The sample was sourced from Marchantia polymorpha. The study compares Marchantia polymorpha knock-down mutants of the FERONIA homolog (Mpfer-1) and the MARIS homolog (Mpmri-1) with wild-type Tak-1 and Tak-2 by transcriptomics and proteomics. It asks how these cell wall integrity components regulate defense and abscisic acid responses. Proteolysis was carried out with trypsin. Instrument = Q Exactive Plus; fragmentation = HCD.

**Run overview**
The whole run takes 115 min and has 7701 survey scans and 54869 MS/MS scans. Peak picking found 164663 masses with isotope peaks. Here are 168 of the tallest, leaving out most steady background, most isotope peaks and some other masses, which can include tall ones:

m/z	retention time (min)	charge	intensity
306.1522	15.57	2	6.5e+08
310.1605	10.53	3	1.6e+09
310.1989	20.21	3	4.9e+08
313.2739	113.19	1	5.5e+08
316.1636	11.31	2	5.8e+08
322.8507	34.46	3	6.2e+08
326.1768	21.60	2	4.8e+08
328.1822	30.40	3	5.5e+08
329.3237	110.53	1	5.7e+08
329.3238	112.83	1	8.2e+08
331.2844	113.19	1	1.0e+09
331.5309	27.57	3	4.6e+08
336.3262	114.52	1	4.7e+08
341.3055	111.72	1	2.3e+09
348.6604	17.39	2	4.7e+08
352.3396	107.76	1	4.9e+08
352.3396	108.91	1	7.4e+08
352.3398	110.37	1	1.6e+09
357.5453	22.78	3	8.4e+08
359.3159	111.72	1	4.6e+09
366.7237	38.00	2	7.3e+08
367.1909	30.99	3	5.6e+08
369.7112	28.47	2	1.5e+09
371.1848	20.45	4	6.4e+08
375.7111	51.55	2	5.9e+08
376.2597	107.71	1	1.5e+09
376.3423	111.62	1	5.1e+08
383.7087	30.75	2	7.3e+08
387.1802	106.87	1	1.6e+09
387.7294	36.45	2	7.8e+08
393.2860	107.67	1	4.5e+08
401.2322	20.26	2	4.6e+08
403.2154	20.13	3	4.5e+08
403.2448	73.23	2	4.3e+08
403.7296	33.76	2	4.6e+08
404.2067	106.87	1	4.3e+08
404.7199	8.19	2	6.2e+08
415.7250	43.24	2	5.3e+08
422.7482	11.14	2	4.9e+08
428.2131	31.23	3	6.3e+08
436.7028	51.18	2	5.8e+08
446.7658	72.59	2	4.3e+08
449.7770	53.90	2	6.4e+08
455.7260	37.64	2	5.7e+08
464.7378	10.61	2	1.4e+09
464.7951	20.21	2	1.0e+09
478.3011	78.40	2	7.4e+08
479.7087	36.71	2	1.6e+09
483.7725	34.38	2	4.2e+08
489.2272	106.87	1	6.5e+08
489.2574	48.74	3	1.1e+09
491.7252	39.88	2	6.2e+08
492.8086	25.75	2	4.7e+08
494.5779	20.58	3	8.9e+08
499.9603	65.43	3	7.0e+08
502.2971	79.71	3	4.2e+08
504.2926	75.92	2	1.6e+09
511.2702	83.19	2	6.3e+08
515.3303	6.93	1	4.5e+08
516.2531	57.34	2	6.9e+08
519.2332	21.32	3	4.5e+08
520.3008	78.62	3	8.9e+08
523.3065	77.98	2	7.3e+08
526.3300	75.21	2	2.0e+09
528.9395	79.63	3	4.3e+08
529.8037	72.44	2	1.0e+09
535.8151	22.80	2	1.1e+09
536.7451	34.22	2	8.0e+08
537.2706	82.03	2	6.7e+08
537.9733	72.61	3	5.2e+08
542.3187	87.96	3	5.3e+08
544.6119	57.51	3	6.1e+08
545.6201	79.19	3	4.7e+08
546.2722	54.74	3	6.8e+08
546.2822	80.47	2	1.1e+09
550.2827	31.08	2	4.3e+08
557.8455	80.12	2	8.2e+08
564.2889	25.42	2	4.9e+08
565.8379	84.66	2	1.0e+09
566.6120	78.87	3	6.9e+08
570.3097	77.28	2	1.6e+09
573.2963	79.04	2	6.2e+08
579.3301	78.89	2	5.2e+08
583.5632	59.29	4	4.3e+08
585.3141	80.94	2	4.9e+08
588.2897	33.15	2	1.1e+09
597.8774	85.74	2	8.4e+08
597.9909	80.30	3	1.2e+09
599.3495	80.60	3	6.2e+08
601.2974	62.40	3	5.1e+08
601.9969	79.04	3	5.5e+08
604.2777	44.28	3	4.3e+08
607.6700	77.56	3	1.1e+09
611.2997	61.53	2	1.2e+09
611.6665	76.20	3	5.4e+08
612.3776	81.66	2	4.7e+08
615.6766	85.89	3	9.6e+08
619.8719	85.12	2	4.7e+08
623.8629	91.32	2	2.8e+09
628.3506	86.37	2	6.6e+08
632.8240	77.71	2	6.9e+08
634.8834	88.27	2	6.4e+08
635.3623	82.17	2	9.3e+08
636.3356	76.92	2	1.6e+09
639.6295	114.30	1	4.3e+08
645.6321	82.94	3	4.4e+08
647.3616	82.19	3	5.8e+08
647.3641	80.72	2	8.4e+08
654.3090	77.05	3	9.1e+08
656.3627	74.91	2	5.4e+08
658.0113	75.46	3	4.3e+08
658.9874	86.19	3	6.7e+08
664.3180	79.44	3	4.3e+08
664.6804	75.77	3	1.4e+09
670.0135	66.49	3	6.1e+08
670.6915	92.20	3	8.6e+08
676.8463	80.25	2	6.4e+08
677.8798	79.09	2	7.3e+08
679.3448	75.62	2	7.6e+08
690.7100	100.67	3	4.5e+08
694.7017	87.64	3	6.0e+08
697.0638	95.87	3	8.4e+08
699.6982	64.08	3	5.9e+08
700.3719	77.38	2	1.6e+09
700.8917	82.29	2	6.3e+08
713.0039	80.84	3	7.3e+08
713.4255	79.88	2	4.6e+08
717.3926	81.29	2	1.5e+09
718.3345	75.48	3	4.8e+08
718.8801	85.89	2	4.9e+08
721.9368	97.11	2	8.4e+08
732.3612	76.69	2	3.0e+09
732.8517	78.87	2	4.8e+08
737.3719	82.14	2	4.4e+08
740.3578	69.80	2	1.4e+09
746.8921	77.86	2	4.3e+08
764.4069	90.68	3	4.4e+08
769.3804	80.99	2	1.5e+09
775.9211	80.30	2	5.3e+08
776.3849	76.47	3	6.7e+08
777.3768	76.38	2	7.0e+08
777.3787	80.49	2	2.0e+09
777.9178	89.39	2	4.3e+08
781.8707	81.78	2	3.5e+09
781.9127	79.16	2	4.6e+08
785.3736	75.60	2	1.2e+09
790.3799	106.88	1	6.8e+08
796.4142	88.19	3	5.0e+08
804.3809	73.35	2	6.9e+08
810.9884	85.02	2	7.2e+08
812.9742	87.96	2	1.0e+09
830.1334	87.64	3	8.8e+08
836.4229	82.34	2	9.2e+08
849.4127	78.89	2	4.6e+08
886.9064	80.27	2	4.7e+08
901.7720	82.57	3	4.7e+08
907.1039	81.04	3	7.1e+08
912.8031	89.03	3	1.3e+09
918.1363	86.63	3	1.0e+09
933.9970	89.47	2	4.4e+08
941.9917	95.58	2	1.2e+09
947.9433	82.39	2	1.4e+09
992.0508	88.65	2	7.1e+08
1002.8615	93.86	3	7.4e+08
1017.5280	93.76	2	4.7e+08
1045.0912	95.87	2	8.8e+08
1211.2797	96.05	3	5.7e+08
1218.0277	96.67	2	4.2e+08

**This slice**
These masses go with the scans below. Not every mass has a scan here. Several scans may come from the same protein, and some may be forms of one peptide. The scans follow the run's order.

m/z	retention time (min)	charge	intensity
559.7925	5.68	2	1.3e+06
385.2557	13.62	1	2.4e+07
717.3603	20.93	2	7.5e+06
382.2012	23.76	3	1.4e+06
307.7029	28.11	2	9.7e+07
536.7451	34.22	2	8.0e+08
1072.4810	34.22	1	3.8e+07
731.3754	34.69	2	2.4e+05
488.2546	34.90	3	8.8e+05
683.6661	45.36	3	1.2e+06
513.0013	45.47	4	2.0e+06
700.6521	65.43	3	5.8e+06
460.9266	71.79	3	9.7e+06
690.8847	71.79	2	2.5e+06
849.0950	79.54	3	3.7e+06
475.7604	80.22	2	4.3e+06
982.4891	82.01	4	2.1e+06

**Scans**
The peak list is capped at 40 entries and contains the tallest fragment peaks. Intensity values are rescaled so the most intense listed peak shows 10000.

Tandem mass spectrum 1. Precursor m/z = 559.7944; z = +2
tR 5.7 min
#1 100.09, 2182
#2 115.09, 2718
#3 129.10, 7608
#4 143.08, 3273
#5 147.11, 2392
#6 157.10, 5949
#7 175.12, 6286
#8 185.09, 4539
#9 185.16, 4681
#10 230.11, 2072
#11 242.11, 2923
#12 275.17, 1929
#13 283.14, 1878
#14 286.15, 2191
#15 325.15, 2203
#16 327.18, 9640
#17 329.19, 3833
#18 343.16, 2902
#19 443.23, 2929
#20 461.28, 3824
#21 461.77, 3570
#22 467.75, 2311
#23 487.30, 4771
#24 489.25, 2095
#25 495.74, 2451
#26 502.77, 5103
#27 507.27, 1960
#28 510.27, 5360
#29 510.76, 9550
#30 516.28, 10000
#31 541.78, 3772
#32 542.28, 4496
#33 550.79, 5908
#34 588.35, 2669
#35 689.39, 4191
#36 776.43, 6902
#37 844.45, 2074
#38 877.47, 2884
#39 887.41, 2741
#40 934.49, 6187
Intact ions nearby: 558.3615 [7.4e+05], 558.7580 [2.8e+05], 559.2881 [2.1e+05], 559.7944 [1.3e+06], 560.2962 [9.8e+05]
Candidate sequences:
1. SPGTSTTPSRK (99%)
Fragment assignments: [(516.28, "y10(2+)"), (129.10, "y1-H2O"), (776.43, "y7"), (934.49, "y9"), (157.10, "a2"), (550.79, "prec-H2O(2+)"), (487.30, "y4"), (185.09, "b2"), (689.39, "y6"), (242.11, "b3"), (343.16, "b4"), (877.47, "y8"), (588.35, "y5"), (147.11, "y1"), (467.75, "y9(2+)"), (325.15, "b4-H2O"), (507.27, "y10-H2O(2+)")]

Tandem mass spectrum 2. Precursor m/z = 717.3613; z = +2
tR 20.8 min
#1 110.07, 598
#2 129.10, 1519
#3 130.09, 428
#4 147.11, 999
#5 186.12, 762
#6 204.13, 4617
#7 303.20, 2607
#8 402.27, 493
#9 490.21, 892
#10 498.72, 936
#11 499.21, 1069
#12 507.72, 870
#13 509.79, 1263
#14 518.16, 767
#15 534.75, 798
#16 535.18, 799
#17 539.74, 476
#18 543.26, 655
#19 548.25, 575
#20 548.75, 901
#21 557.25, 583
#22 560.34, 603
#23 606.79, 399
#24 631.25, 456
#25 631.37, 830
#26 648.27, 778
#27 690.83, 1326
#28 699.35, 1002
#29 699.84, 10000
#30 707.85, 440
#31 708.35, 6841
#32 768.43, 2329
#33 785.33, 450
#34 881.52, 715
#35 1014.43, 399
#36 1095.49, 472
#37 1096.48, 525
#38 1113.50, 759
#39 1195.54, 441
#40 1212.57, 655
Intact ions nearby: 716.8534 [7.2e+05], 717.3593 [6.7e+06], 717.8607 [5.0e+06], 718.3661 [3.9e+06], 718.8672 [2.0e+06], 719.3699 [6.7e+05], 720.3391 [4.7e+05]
Candidate sequences: no peptide assigned

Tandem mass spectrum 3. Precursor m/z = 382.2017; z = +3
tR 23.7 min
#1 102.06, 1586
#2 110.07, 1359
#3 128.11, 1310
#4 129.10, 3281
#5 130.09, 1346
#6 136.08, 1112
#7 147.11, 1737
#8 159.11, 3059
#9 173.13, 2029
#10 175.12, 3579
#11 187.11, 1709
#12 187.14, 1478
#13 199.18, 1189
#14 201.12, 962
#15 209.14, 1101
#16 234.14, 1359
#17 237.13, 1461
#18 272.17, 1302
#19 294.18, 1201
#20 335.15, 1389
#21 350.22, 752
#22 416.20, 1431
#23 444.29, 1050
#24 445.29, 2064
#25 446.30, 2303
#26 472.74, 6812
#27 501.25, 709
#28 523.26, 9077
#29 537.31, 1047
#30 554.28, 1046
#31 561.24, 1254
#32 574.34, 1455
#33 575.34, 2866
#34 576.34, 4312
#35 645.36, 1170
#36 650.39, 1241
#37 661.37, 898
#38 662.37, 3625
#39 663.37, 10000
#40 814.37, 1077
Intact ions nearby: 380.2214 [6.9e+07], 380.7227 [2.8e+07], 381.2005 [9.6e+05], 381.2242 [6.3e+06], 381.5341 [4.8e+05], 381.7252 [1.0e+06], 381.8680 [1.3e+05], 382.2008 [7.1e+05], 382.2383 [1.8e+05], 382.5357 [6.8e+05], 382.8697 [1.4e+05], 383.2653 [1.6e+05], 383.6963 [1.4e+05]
Candidate sequences:
1. VTINRPEC[Carbamidomethyl]R (95%)
Fragment assignments: [(523.26, "y8(2+)"), (472.74, "y7(2+)"), (175.12, "y1"), (173.13, "a2"), (102.06, "immonium E"), (416.20, "y6(2+)"), (335.15, "y2"), (561.24, "y4"), (814.37, "y6-NH3"), (201.12, "b2")]

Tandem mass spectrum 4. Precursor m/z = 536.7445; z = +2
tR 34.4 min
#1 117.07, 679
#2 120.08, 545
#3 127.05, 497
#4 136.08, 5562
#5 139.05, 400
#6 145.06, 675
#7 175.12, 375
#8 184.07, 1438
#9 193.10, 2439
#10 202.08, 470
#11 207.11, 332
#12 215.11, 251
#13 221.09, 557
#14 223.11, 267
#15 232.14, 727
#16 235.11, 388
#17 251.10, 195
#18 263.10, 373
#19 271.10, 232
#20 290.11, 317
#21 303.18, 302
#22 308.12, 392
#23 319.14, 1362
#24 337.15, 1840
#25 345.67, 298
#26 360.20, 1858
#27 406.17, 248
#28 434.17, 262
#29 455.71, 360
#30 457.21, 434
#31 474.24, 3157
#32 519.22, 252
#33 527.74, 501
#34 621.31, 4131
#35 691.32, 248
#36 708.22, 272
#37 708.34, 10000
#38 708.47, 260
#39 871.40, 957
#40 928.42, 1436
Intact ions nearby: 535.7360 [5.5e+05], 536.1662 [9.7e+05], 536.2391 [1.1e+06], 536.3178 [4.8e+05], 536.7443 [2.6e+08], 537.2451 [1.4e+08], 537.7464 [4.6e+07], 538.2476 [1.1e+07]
Candidate sequences:
1. GSGYSFNGAGR (99%)
Fragment assignments: [(708.34, "y7"), (136.08, "immonium Y"), (621.31, "y6"), (474.24, "y5"), (193.10, "internal-GY-CO"), (360.20, "y4"), (184.07, "b3-H2O"), (928.42, "y9"), (319.14, "internal-FNG"), (871.40, "y8"), (232.14, "y2"), (117.07, "a2"), (145.06, "b2"), (221.09, "internal-GY"), (120.08, "immonium F"), (527.74, "prec-H2O(2+)"), (127.05, "b2-H2O"), (202.08, "b3"), (457.21, "y5-NH3"), (308.12, "internal-SGY"), (235.11, "internal-SF"), (175.12, "y1"), (455.71, "y9-H2O(2+)"), (207.11, "internal-SF-CO"), (290.11, "internal-SGY-H2O"), (303.18, "y3"), (345.67, "y7-H2O(2+)"), (223.11, "internal-YS-CO"), (434.17, "b5-H2O"), (215.11, "y2-NH3"), (691.32, "y7-NH3"), (406.17, "internal-SFNG"), (251.10, "internal-YS")]

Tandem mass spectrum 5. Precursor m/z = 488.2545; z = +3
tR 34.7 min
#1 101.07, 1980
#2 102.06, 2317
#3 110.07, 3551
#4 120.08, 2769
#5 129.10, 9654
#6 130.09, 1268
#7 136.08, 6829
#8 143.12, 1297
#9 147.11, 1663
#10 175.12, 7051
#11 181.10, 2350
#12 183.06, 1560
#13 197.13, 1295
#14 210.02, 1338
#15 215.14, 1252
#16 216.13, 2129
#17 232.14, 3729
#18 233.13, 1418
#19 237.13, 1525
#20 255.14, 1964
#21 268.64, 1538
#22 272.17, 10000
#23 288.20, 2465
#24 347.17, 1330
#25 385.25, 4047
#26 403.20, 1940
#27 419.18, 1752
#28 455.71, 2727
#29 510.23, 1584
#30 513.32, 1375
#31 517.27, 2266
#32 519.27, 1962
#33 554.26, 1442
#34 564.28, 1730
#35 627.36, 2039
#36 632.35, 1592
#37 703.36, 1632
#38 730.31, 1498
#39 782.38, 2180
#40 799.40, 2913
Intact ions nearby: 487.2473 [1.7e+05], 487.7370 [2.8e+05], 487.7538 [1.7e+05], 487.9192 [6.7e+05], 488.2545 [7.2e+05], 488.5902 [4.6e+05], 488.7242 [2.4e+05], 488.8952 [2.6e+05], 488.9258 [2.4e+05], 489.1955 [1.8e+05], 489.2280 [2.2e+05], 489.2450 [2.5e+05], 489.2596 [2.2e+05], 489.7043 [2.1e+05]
Candidate sequences:
1. SKQGYVGDNQIPR picked at isotope +1 (99%)
Fragment assignments: [(272.17, "y2"), (175.12, "y1"), (136.08, "immonium Y"), (385.25, "y3"), (799.40, "y7"), (782.38, "y7-NH3"), (216.13, "b2"), (627.36, "y5"), (101.07, "immonium Q"), (255.14, "y2-NH3"), (564.28, "b5"), (513.32, "y4")]

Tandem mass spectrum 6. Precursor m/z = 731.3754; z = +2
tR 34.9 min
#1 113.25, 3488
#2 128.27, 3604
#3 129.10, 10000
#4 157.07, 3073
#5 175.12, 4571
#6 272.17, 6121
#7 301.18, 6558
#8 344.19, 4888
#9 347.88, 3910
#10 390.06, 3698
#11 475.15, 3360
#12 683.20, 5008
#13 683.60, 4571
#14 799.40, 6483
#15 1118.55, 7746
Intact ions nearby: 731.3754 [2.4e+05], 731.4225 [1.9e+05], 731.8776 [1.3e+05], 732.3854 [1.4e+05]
Candidate sequences:
1. SKQGYVGDNQIPR (80%)
Fragment assignments: [(1118.55, "y10"), (799.40, "y7"), (272.17, "y2"), (344.19, "b3"), (175.12, "y1")]

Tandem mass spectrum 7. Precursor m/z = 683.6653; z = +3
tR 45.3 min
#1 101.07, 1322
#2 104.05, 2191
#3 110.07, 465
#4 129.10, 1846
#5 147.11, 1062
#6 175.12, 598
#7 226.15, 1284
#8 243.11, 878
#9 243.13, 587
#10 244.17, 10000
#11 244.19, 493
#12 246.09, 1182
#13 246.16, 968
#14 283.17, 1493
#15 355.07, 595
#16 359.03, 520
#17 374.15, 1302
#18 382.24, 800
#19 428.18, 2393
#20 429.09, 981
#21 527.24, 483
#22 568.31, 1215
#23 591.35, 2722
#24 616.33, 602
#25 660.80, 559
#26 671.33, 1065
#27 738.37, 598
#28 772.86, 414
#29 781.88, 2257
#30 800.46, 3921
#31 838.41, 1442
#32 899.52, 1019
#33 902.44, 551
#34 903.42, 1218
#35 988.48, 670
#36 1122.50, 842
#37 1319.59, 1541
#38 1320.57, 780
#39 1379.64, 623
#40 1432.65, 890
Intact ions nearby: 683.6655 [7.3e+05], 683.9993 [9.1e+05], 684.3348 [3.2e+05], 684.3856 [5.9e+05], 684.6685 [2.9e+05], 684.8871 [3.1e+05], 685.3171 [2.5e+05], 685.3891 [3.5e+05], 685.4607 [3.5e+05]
Candidate sequences:
1. MNQLSEDARPHVPSGADPK (90%)
Fragment assignments: [(244.17, "y2"), (428.18, "internal-PSGAD"), (781.88, "b14(2+)"), (104.05, "immonium M"), (129.10, "y1-H2O"), (838.41, "y16(2+)"), (101.07, "immonium Q"), (374.15, "b3"), (226.15, "y2-H2O"), (903.42, "b17(2+)"), (246.09, "b2"), (671.33, "y7"), (147.11, "y1"), (243.11, "internal-NQ"), (616.33, "y12(2+)"), (738.37, "b13(2+)"), (902.44, "y17(2+)"), (110.07, "immonium H"), (772.86, "b14-H2O(2+)")]

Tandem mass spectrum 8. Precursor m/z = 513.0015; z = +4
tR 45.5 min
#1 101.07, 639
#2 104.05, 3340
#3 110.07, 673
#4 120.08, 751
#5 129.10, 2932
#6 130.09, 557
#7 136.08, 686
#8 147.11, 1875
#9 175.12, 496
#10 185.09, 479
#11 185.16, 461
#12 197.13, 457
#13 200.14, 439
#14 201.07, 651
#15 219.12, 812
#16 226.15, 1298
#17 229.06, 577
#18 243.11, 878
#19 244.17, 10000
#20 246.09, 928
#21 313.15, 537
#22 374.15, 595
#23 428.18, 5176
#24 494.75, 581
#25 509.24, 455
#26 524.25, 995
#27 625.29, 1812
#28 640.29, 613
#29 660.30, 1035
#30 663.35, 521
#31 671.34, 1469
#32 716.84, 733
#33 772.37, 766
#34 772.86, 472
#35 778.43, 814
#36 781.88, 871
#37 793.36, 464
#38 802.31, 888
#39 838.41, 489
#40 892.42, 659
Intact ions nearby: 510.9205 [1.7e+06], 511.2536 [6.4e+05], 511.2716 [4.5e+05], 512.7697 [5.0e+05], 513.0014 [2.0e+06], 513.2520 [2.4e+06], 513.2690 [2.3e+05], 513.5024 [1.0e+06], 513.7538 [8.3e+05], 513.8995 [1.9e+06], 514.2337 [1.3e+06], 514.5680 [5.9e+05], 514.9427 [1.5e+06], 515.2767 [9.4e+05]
The same neutral mass as scan 7, in a different charge state and at about the same time. The peaks in common include scan 7's b2, b3, b14(2+), y1, y2 and y7.
Candidate sequences:
1. MNQLSEDARPHVPSGADPK (90%)
Fragment assignments: [(244.17, "y2"), (428.18, "internal-PSGAD"), (104.05, "immonium M"), (129.10, "y1-H2O"), (147.11, "y1"), (671.34, "y7"), (226.15, "y2-H2O"), (246.09, "b2"), (243.11, "internal-NQ"), (781.88, "b14(2+)"), (110.07, "immonium H"), (101.07, "immonium Q"), (640.29, "b11(2+)"), (374.15, "b3"), (229.06, "b2-NH3"), (130.09, "y1-NH3"), (313.15, "internal-PSGA"), (185.09, "internal-PS"), (197.13, "internal-VP")]

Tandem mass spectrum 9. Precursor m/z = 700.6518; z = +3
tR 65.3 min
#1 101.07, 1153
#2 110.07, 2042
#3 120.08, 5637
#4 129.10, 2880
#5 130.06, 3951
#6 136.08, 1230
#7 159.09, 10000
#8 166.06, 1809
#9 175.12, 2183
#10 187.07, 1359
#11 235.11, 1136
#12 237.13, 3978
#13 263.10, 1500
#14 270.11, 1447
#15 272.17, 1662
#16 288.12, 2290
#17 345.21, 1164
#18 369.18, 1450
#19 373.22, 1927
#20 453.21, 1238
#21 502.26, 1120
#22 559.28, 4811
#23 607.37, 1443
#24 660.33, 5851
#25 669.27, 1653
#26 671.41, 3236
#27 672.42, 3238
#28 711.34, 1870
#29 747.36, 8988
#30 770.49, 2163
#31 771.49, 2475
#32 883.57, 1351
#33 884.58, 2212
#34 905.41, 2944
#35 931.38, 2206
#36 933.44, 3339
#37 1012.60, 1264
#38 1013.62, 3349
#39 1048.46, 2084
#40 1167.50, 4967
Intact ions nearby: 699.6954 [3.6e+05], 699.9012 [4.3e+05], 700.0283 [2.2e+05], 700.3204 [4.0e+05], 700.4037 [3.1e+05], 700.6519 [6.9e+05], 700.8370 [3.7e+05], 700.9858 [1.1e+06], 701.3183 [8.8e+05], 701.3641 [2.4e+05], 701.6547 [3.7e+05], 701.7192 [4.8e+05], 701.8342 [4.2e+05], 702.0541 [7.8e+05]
Candidate sequences:
1. VHPGGPSSADFDWSTGETPR (99%)
Fragment assignments: [(159.09, "immonium W"), (747.36, "y7"), (660.33, "y6"), (120.08, "immonium F"), (1167.50, "b12"), (559.28, "y5"), (237.13, "b2"), (933.44, "y8"), (905.41, "b10"), (288.12, "internal-TGE"), (175.12, "y1"), (1048.46, "y9"), (110.07, "immonium H"), (373.22, "y3"), (272.17, "y2"), (263.10, "internal-DF"), (270.11, "internal-TGE-H2O"), (187.07, "internal-AD"), (453.21, "b10(2+)"), (235.11, "internal-DF-CO"), (502.26, "y4")]

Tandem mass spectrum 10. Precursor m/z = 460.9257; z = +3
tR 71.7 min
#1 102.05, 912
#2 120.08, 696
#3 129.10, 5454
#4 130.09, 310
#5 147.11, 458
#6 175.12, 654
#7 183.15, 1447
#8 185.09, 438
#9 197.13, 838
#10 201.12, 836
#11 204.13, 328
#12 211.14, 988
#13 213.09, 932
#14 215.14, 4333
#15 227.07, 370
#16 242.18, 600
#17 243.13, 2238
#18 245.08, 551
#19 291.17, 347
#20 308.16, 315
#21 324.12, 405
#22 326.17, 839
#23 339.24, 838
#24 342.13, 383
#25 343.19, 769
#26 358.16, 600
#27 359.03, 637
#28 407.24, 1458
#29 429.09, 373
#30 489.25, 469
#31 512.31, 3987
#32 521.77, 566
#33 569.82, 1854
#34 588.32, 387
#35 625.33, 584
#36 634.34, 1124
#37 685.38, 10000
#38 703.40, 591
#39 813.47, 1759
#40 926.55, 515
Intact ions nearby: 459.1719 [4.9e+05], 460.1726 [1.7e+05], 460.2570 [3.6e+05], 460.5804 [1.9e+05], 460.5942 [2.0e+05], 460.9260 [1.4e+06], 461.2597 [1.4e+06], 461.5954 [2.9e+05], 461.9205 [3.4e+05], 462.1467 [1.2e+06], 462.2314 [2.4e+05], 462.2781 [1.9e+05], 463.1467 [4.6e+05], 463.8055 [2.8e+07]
Candidate sequences:
1. LEDPLKPVQWR (99%)
Fragment assignments: [(685.38, "y5"), (215.14, "a2"), (512.31, "y8(2+)"), (243.13, "b2"), (569.82, "y9(2+)"), (813.47, "y6"), (407.24, "y6(2+)"), (183.15, "internal-PL-CO"), (634.34, "y10(2+)"), (211.14, "internal-PL"), (213.09, "internal-DP"), (102.05, "immonium E"), (326.17, "internal-DPL"), (197.13, "internal-PV"), (339.24, "internal-PLK"), (343.19, "y5(2+)"), (175.12, "y1"), (242.18, "internal-LK"), (358.16, "b3"), (625.33, "y10-H2O(2+)"), (245.08, "internal-ED"), (926.55, "y7"), (489.25, "y3"), (185.09, "internal-DP-CO"), (324.12, "internal-EDP-H2O"), (588.32, "y4"), (342.13, "internal-EDP"), (227.07, "internal-ED-H2O")]

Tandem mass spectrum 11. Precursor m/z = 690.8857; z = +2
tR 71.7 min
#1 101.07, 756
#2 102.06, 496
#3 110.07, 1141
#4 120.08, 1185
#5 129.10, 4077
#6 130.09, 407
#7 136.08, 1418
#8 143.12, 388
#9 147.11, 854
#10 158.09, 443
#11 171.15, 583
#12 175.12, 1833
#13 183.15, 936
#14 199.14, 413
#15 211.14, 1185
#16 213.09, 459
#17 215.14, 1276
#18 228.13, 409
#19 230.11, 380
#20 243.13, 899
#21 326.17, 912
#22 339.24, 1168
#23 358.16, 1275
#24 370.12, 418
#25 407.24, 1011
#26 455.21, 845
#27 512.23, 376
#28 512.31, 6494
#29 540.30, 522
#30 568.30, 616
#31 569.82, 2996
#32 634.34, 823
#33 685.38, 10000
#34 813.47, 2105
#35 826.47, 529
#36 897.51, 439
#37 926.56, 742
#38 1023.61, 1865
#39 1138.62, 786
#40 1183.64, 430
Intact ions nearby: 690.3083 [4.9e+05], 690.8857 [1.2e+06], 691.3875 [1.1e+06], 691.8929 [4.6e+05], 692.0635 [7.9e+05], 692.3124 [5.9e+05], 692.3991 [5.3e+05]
The same neutral mass as scan 10, in a different charge state and at about the same time. The peaks in common include scan 10's y1, y5, y6, y6(2+), y7, y8(2+), y9(2+) and y10(2+).
Candidate sequences:
1. LEDPLKPVQWR (99%)
Fragment assignments: [(685.38, "y5"), (512.31, "y8(2+)"), (569.82, "y9(2+)"), (813.47, "y6"), (1023.61, "y8"), (175.12, "y1"), (215.14, "a2"), (358.16, "b3"), (211.14, "internal-PL"), (339.24, "internal-PLK"), (407.24, "y6(2+)"), (183.15, "internal-PL-CO"), (326.17, "internal-DPL"), (243.13, "b2"), (455.21, "b4"), (634.34, "y10(2+)"), (1138.62, "y9"), (101.07, "immonium Q"), (926.56, "y7"), (568.30, "b5"), (540.30, "a5"), (102.06, "immonium E"), (213.09, "internal-DP"), (158.09, "y1-NH3"), (228.13, "internal-VQ")]

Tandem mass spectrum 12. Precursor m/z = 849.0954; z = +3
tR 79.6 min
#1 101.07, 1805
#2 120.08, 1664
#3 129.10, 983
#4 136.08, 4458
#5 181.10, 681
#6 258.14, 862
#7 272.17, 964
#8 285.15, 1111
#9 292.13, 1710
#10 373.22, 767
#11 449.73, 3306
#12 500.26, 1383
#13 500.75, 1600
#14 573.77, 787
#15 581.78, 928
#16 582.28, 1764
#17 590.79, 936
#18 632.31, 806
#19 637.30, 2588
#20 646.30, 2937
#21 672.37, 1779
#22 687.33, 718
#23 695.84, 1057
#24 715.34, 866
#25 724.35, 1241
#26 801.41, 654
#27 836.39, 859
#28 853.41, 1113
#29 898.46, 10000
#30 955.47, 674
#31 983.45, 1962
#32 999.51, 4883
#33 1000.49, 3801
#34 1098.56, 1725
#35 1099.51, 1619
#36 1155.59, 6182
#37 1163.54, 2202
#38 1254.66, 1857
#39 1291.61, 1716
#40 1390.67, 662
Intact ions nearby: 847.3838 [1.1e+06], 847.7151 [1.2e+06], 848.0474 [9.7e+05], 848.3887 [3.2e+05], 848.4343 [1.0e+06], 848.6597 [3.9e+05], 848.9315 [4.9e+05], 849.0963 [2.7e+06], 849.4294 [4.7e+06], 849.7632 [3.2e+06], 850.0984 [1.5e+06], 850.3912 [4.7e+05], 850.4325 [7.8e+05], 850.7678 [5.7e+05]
Candidate sequences:
1. QQERPDVFYQVGVTPEGIETPR (99%)
Fragment assignments: [(898.46, "y8"), (1155.59, "y11"), (999.51, "y9"), (136.08, "immonium Y"), (449.73, "y8(2+)"), (646.30, "b10(2+)"), (637.30, "b10-H2O(2+)"), (1163.54, "b9"), (983.45, "b8-NH3"), (1254.66, "y12"), (101.07, "a1"), (672.37, "y6"), (582.28, "b9(2+)"), (1291.61, "b10"), (292.13, "internal-YQ"), (120.08, "immonium F"), (500.75, "b8(2+)"), (500.26, "y9(2+)"), (724.35, "b12(2+)"), (853.41, "b7"), (285.15, "internal-QVG"), (695.84, "b11(2+)"), (272.17, "y2"), (715.34, "b12-H2O(2+)"), (258.14, "internal-GVT"), (836.39, "b7-NH3"), (573.77, "b9-NH3(2+)"), (373.22, "y3"), (687.33, "b11-NH3(2+)"), (1390.67, "b11"), (801.41, "y7")]

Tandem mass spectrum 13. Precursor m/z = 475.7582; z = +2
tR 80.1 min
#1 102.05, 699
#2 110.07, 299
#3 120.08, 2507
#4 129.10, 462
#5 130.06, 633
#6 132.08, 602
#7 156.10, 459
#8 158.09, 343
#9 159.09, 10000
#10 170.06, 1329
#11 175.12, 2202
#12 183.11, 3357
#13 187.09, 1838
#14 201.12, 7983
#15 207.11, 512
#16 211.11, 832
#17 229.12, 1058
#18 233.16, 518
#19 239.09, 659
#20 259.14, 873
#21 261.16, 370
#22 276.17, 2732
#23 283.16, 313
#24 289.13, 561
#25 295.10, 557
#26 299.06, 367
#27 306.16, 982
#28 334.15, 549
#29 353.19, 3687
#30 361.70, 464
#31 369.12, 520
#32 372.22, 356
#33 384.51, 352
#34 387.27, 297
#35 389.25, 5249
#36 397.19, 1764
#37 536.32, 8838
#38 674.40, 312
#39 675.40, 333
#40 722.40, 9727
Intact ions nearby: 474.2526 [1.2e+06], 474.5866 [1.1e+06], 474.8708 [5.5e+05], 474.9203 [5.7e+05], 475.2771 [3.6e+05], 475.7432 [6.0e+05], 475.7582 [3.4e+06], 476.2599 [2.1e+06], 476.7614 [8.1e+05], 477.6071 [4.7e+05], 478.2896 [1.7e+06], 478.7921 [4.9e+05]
Candidate sequences:
1. EVWFLTR (99%)
Fragment assignments: [(159.09, "immonium W"), (722.40, "y5"), (536.32, "y4"), (201.12, "a2"), (389.25, "y3"), (353.19, "y5-NH3(2+)"), (276.17, "y2"), (120.08, "immonium F"), (175.12, "y1"), (397.19, "b3-H2O"), (229.12, "b2"), (306.16, "internal-WF-CO"), (259.14, "y2-NH3"), (211.11, "b2-H2O"), (102.05, "a1"), (334.15, "internal-WF"), (233.16, "internal-FL-CO"), (361.70, "y5(2+)"), (261.16, "internal-FL"), (372.22, "y3-NH3"), (158.09, "y1-NH3")]

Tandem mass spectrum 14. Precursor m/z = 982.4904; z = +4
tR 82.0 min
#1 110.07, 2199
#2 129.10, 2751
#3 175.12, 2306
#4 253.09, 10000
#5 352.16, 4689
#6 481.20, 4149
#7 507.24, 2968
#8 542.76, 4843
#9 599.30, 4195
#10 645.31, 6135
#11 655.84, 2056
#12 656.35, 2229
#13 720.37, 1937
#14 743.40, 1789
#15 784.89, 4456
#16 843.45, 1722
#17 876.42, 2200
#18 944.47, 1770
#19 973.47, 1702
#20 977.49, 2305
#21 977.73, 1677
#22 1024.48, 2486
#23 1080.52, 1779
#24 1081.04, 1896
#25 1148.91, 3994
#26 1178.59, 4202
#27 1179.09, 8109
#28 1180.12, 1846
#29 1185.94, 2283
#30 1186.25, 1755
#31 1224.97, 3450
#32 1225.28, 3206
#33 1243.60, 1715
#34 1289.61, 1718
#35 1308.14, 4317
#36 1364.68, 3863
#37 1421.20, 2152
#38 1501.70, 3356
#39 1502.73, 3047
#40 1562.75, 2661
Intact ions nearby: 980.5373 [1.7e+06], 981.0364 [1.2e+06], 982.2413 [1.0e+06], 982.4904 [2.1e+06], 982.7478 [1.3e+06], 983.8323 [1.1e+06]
Candidate sequences:
1. DHVEPQGIHALIEEPVLC[Carbamidomethyl]GVTKPDQ[Deamidated]TTESPISAAER picked at isotope +2 (85%)
Fragment assignments: [(253.09, "b2"), (1179.09, "y22(2+)"), (542.76, "b10(2+)"), (352.16, "b3"), (784.89, "b14(2+)"), (599.30, "b11(2+)"), (481.20, "b4"), (1148.91, "y32(3+)"), (507.24, "b9(2+)"), (1024.48, "y19(2+)"), (175.12, "y1"), (977.49, "prec-H2O(4+)"), (656.35, "b12(2+) 13C"), (876.42, "b8"), (110.07, "immonium H"), (1421.20, "y26(2+)"), (655.84, "b12(2+)"), (720.37, "b13(2+)"), (743.40, "y7"), (944.47, "y18(2+)"), (1243.60, "y23(2+)"), (977.73, "prec-NH3(4+)")]

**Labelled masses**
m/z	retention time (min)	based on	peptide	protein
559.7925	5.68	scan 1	SPGTSTTPSRK	MBD domain-containing protein (A0A176W8J5)
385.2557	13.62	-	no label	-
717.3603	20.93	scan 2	no label	-
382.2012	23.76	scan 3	VTINRPEC[Carbamidomethyl]R	1,4-dihydroxy-2-naphthoyl-CoA synthase (A0A176WE74)
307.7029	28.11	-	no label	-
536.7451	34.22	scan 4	GSGYSFNGAGR	Uncharacterized protein (A0A176VRI4)
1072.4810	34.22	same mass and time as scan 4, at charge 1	GSGYSFNGAGR	Uncharacterized protein (A0A176VRI4)
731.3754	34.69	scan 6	SKQGYVGDNQIPR (uncertain)	1,4-dihydroxy-2-naphthoyl-CoA synthase (A0A176WE74), if the peptide is right
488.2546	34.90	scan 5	SKQGYVGDNQIPR picked at isotope +1	1,4-dihydroxy-2-naphthoyl-CoA synthase (A0A176WE74)
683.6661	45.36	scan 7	MNQLSEDARPHVPSGADPK	Fe2OG dioxygenase domain-containing protein (A0A176VIL6)
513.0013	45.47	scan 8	MNQLSEDARPHVPSGADPK	Fe2OG dioxygenase domain-containing protein (A0A176VIL6)
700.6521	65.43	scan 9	VHPGGPSSADFDWSTGETPR	MBD domain-containing protein (A0A176W8J5)
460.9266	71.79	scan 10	LEDPLKPVQWR	1,4-dihydroxy-2-naphthoyl-CoA synthase (A0A176WE74)
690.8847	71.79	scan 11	LEDPLKPVQWR	1,4-dihydroxy-2-naphthoyl-CoA synthase (A0A176WE74)
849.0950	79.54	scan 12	QQERPDVFYQVGVTPEGIETPR	Fe2OG dioxygenase domain-containing protein (A0A176VIL6)
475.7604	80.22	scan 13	EVWFLTR	1,4-dihydroxy-2-naphthoyl-CoA synthase (A0A176WE74)
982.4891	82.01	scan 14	DHVEPQGIHALIEEPVLC[Carbamidomethyl]GVTKPDQ[Deamidated]TTESPISAAER picked at isotope +2	MBD domain-containing protein (A0A176W8J5)

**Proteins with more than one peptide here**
- Scans 1, 9 and 14: 3 peptides of MBD domain-containing protein (AXG93_3102s1610, A0A176W8J5). These scans cover residues 66-85, 122-132 and 341-376 of its 840 residues.
- Scans 3, 5, 10, 11 and 13: 4 peptides of 1,4-dihydroxy-2-naphthoyl-CoA synthase (AXG93_4877s1190, A0A176WE74). These scans cover residues 31-41, 66-74, 121-133 and 210-216 of its 312 residues. Scan 6 may belong here too.
- Scans 7, 8 and 12: 2 peptides of Fe2OG dioxygenase domain-containing protein (AXG93_154s1940, A0A176VIL6). These scans cover residues 400-421 and 432-450 of its 669 residues.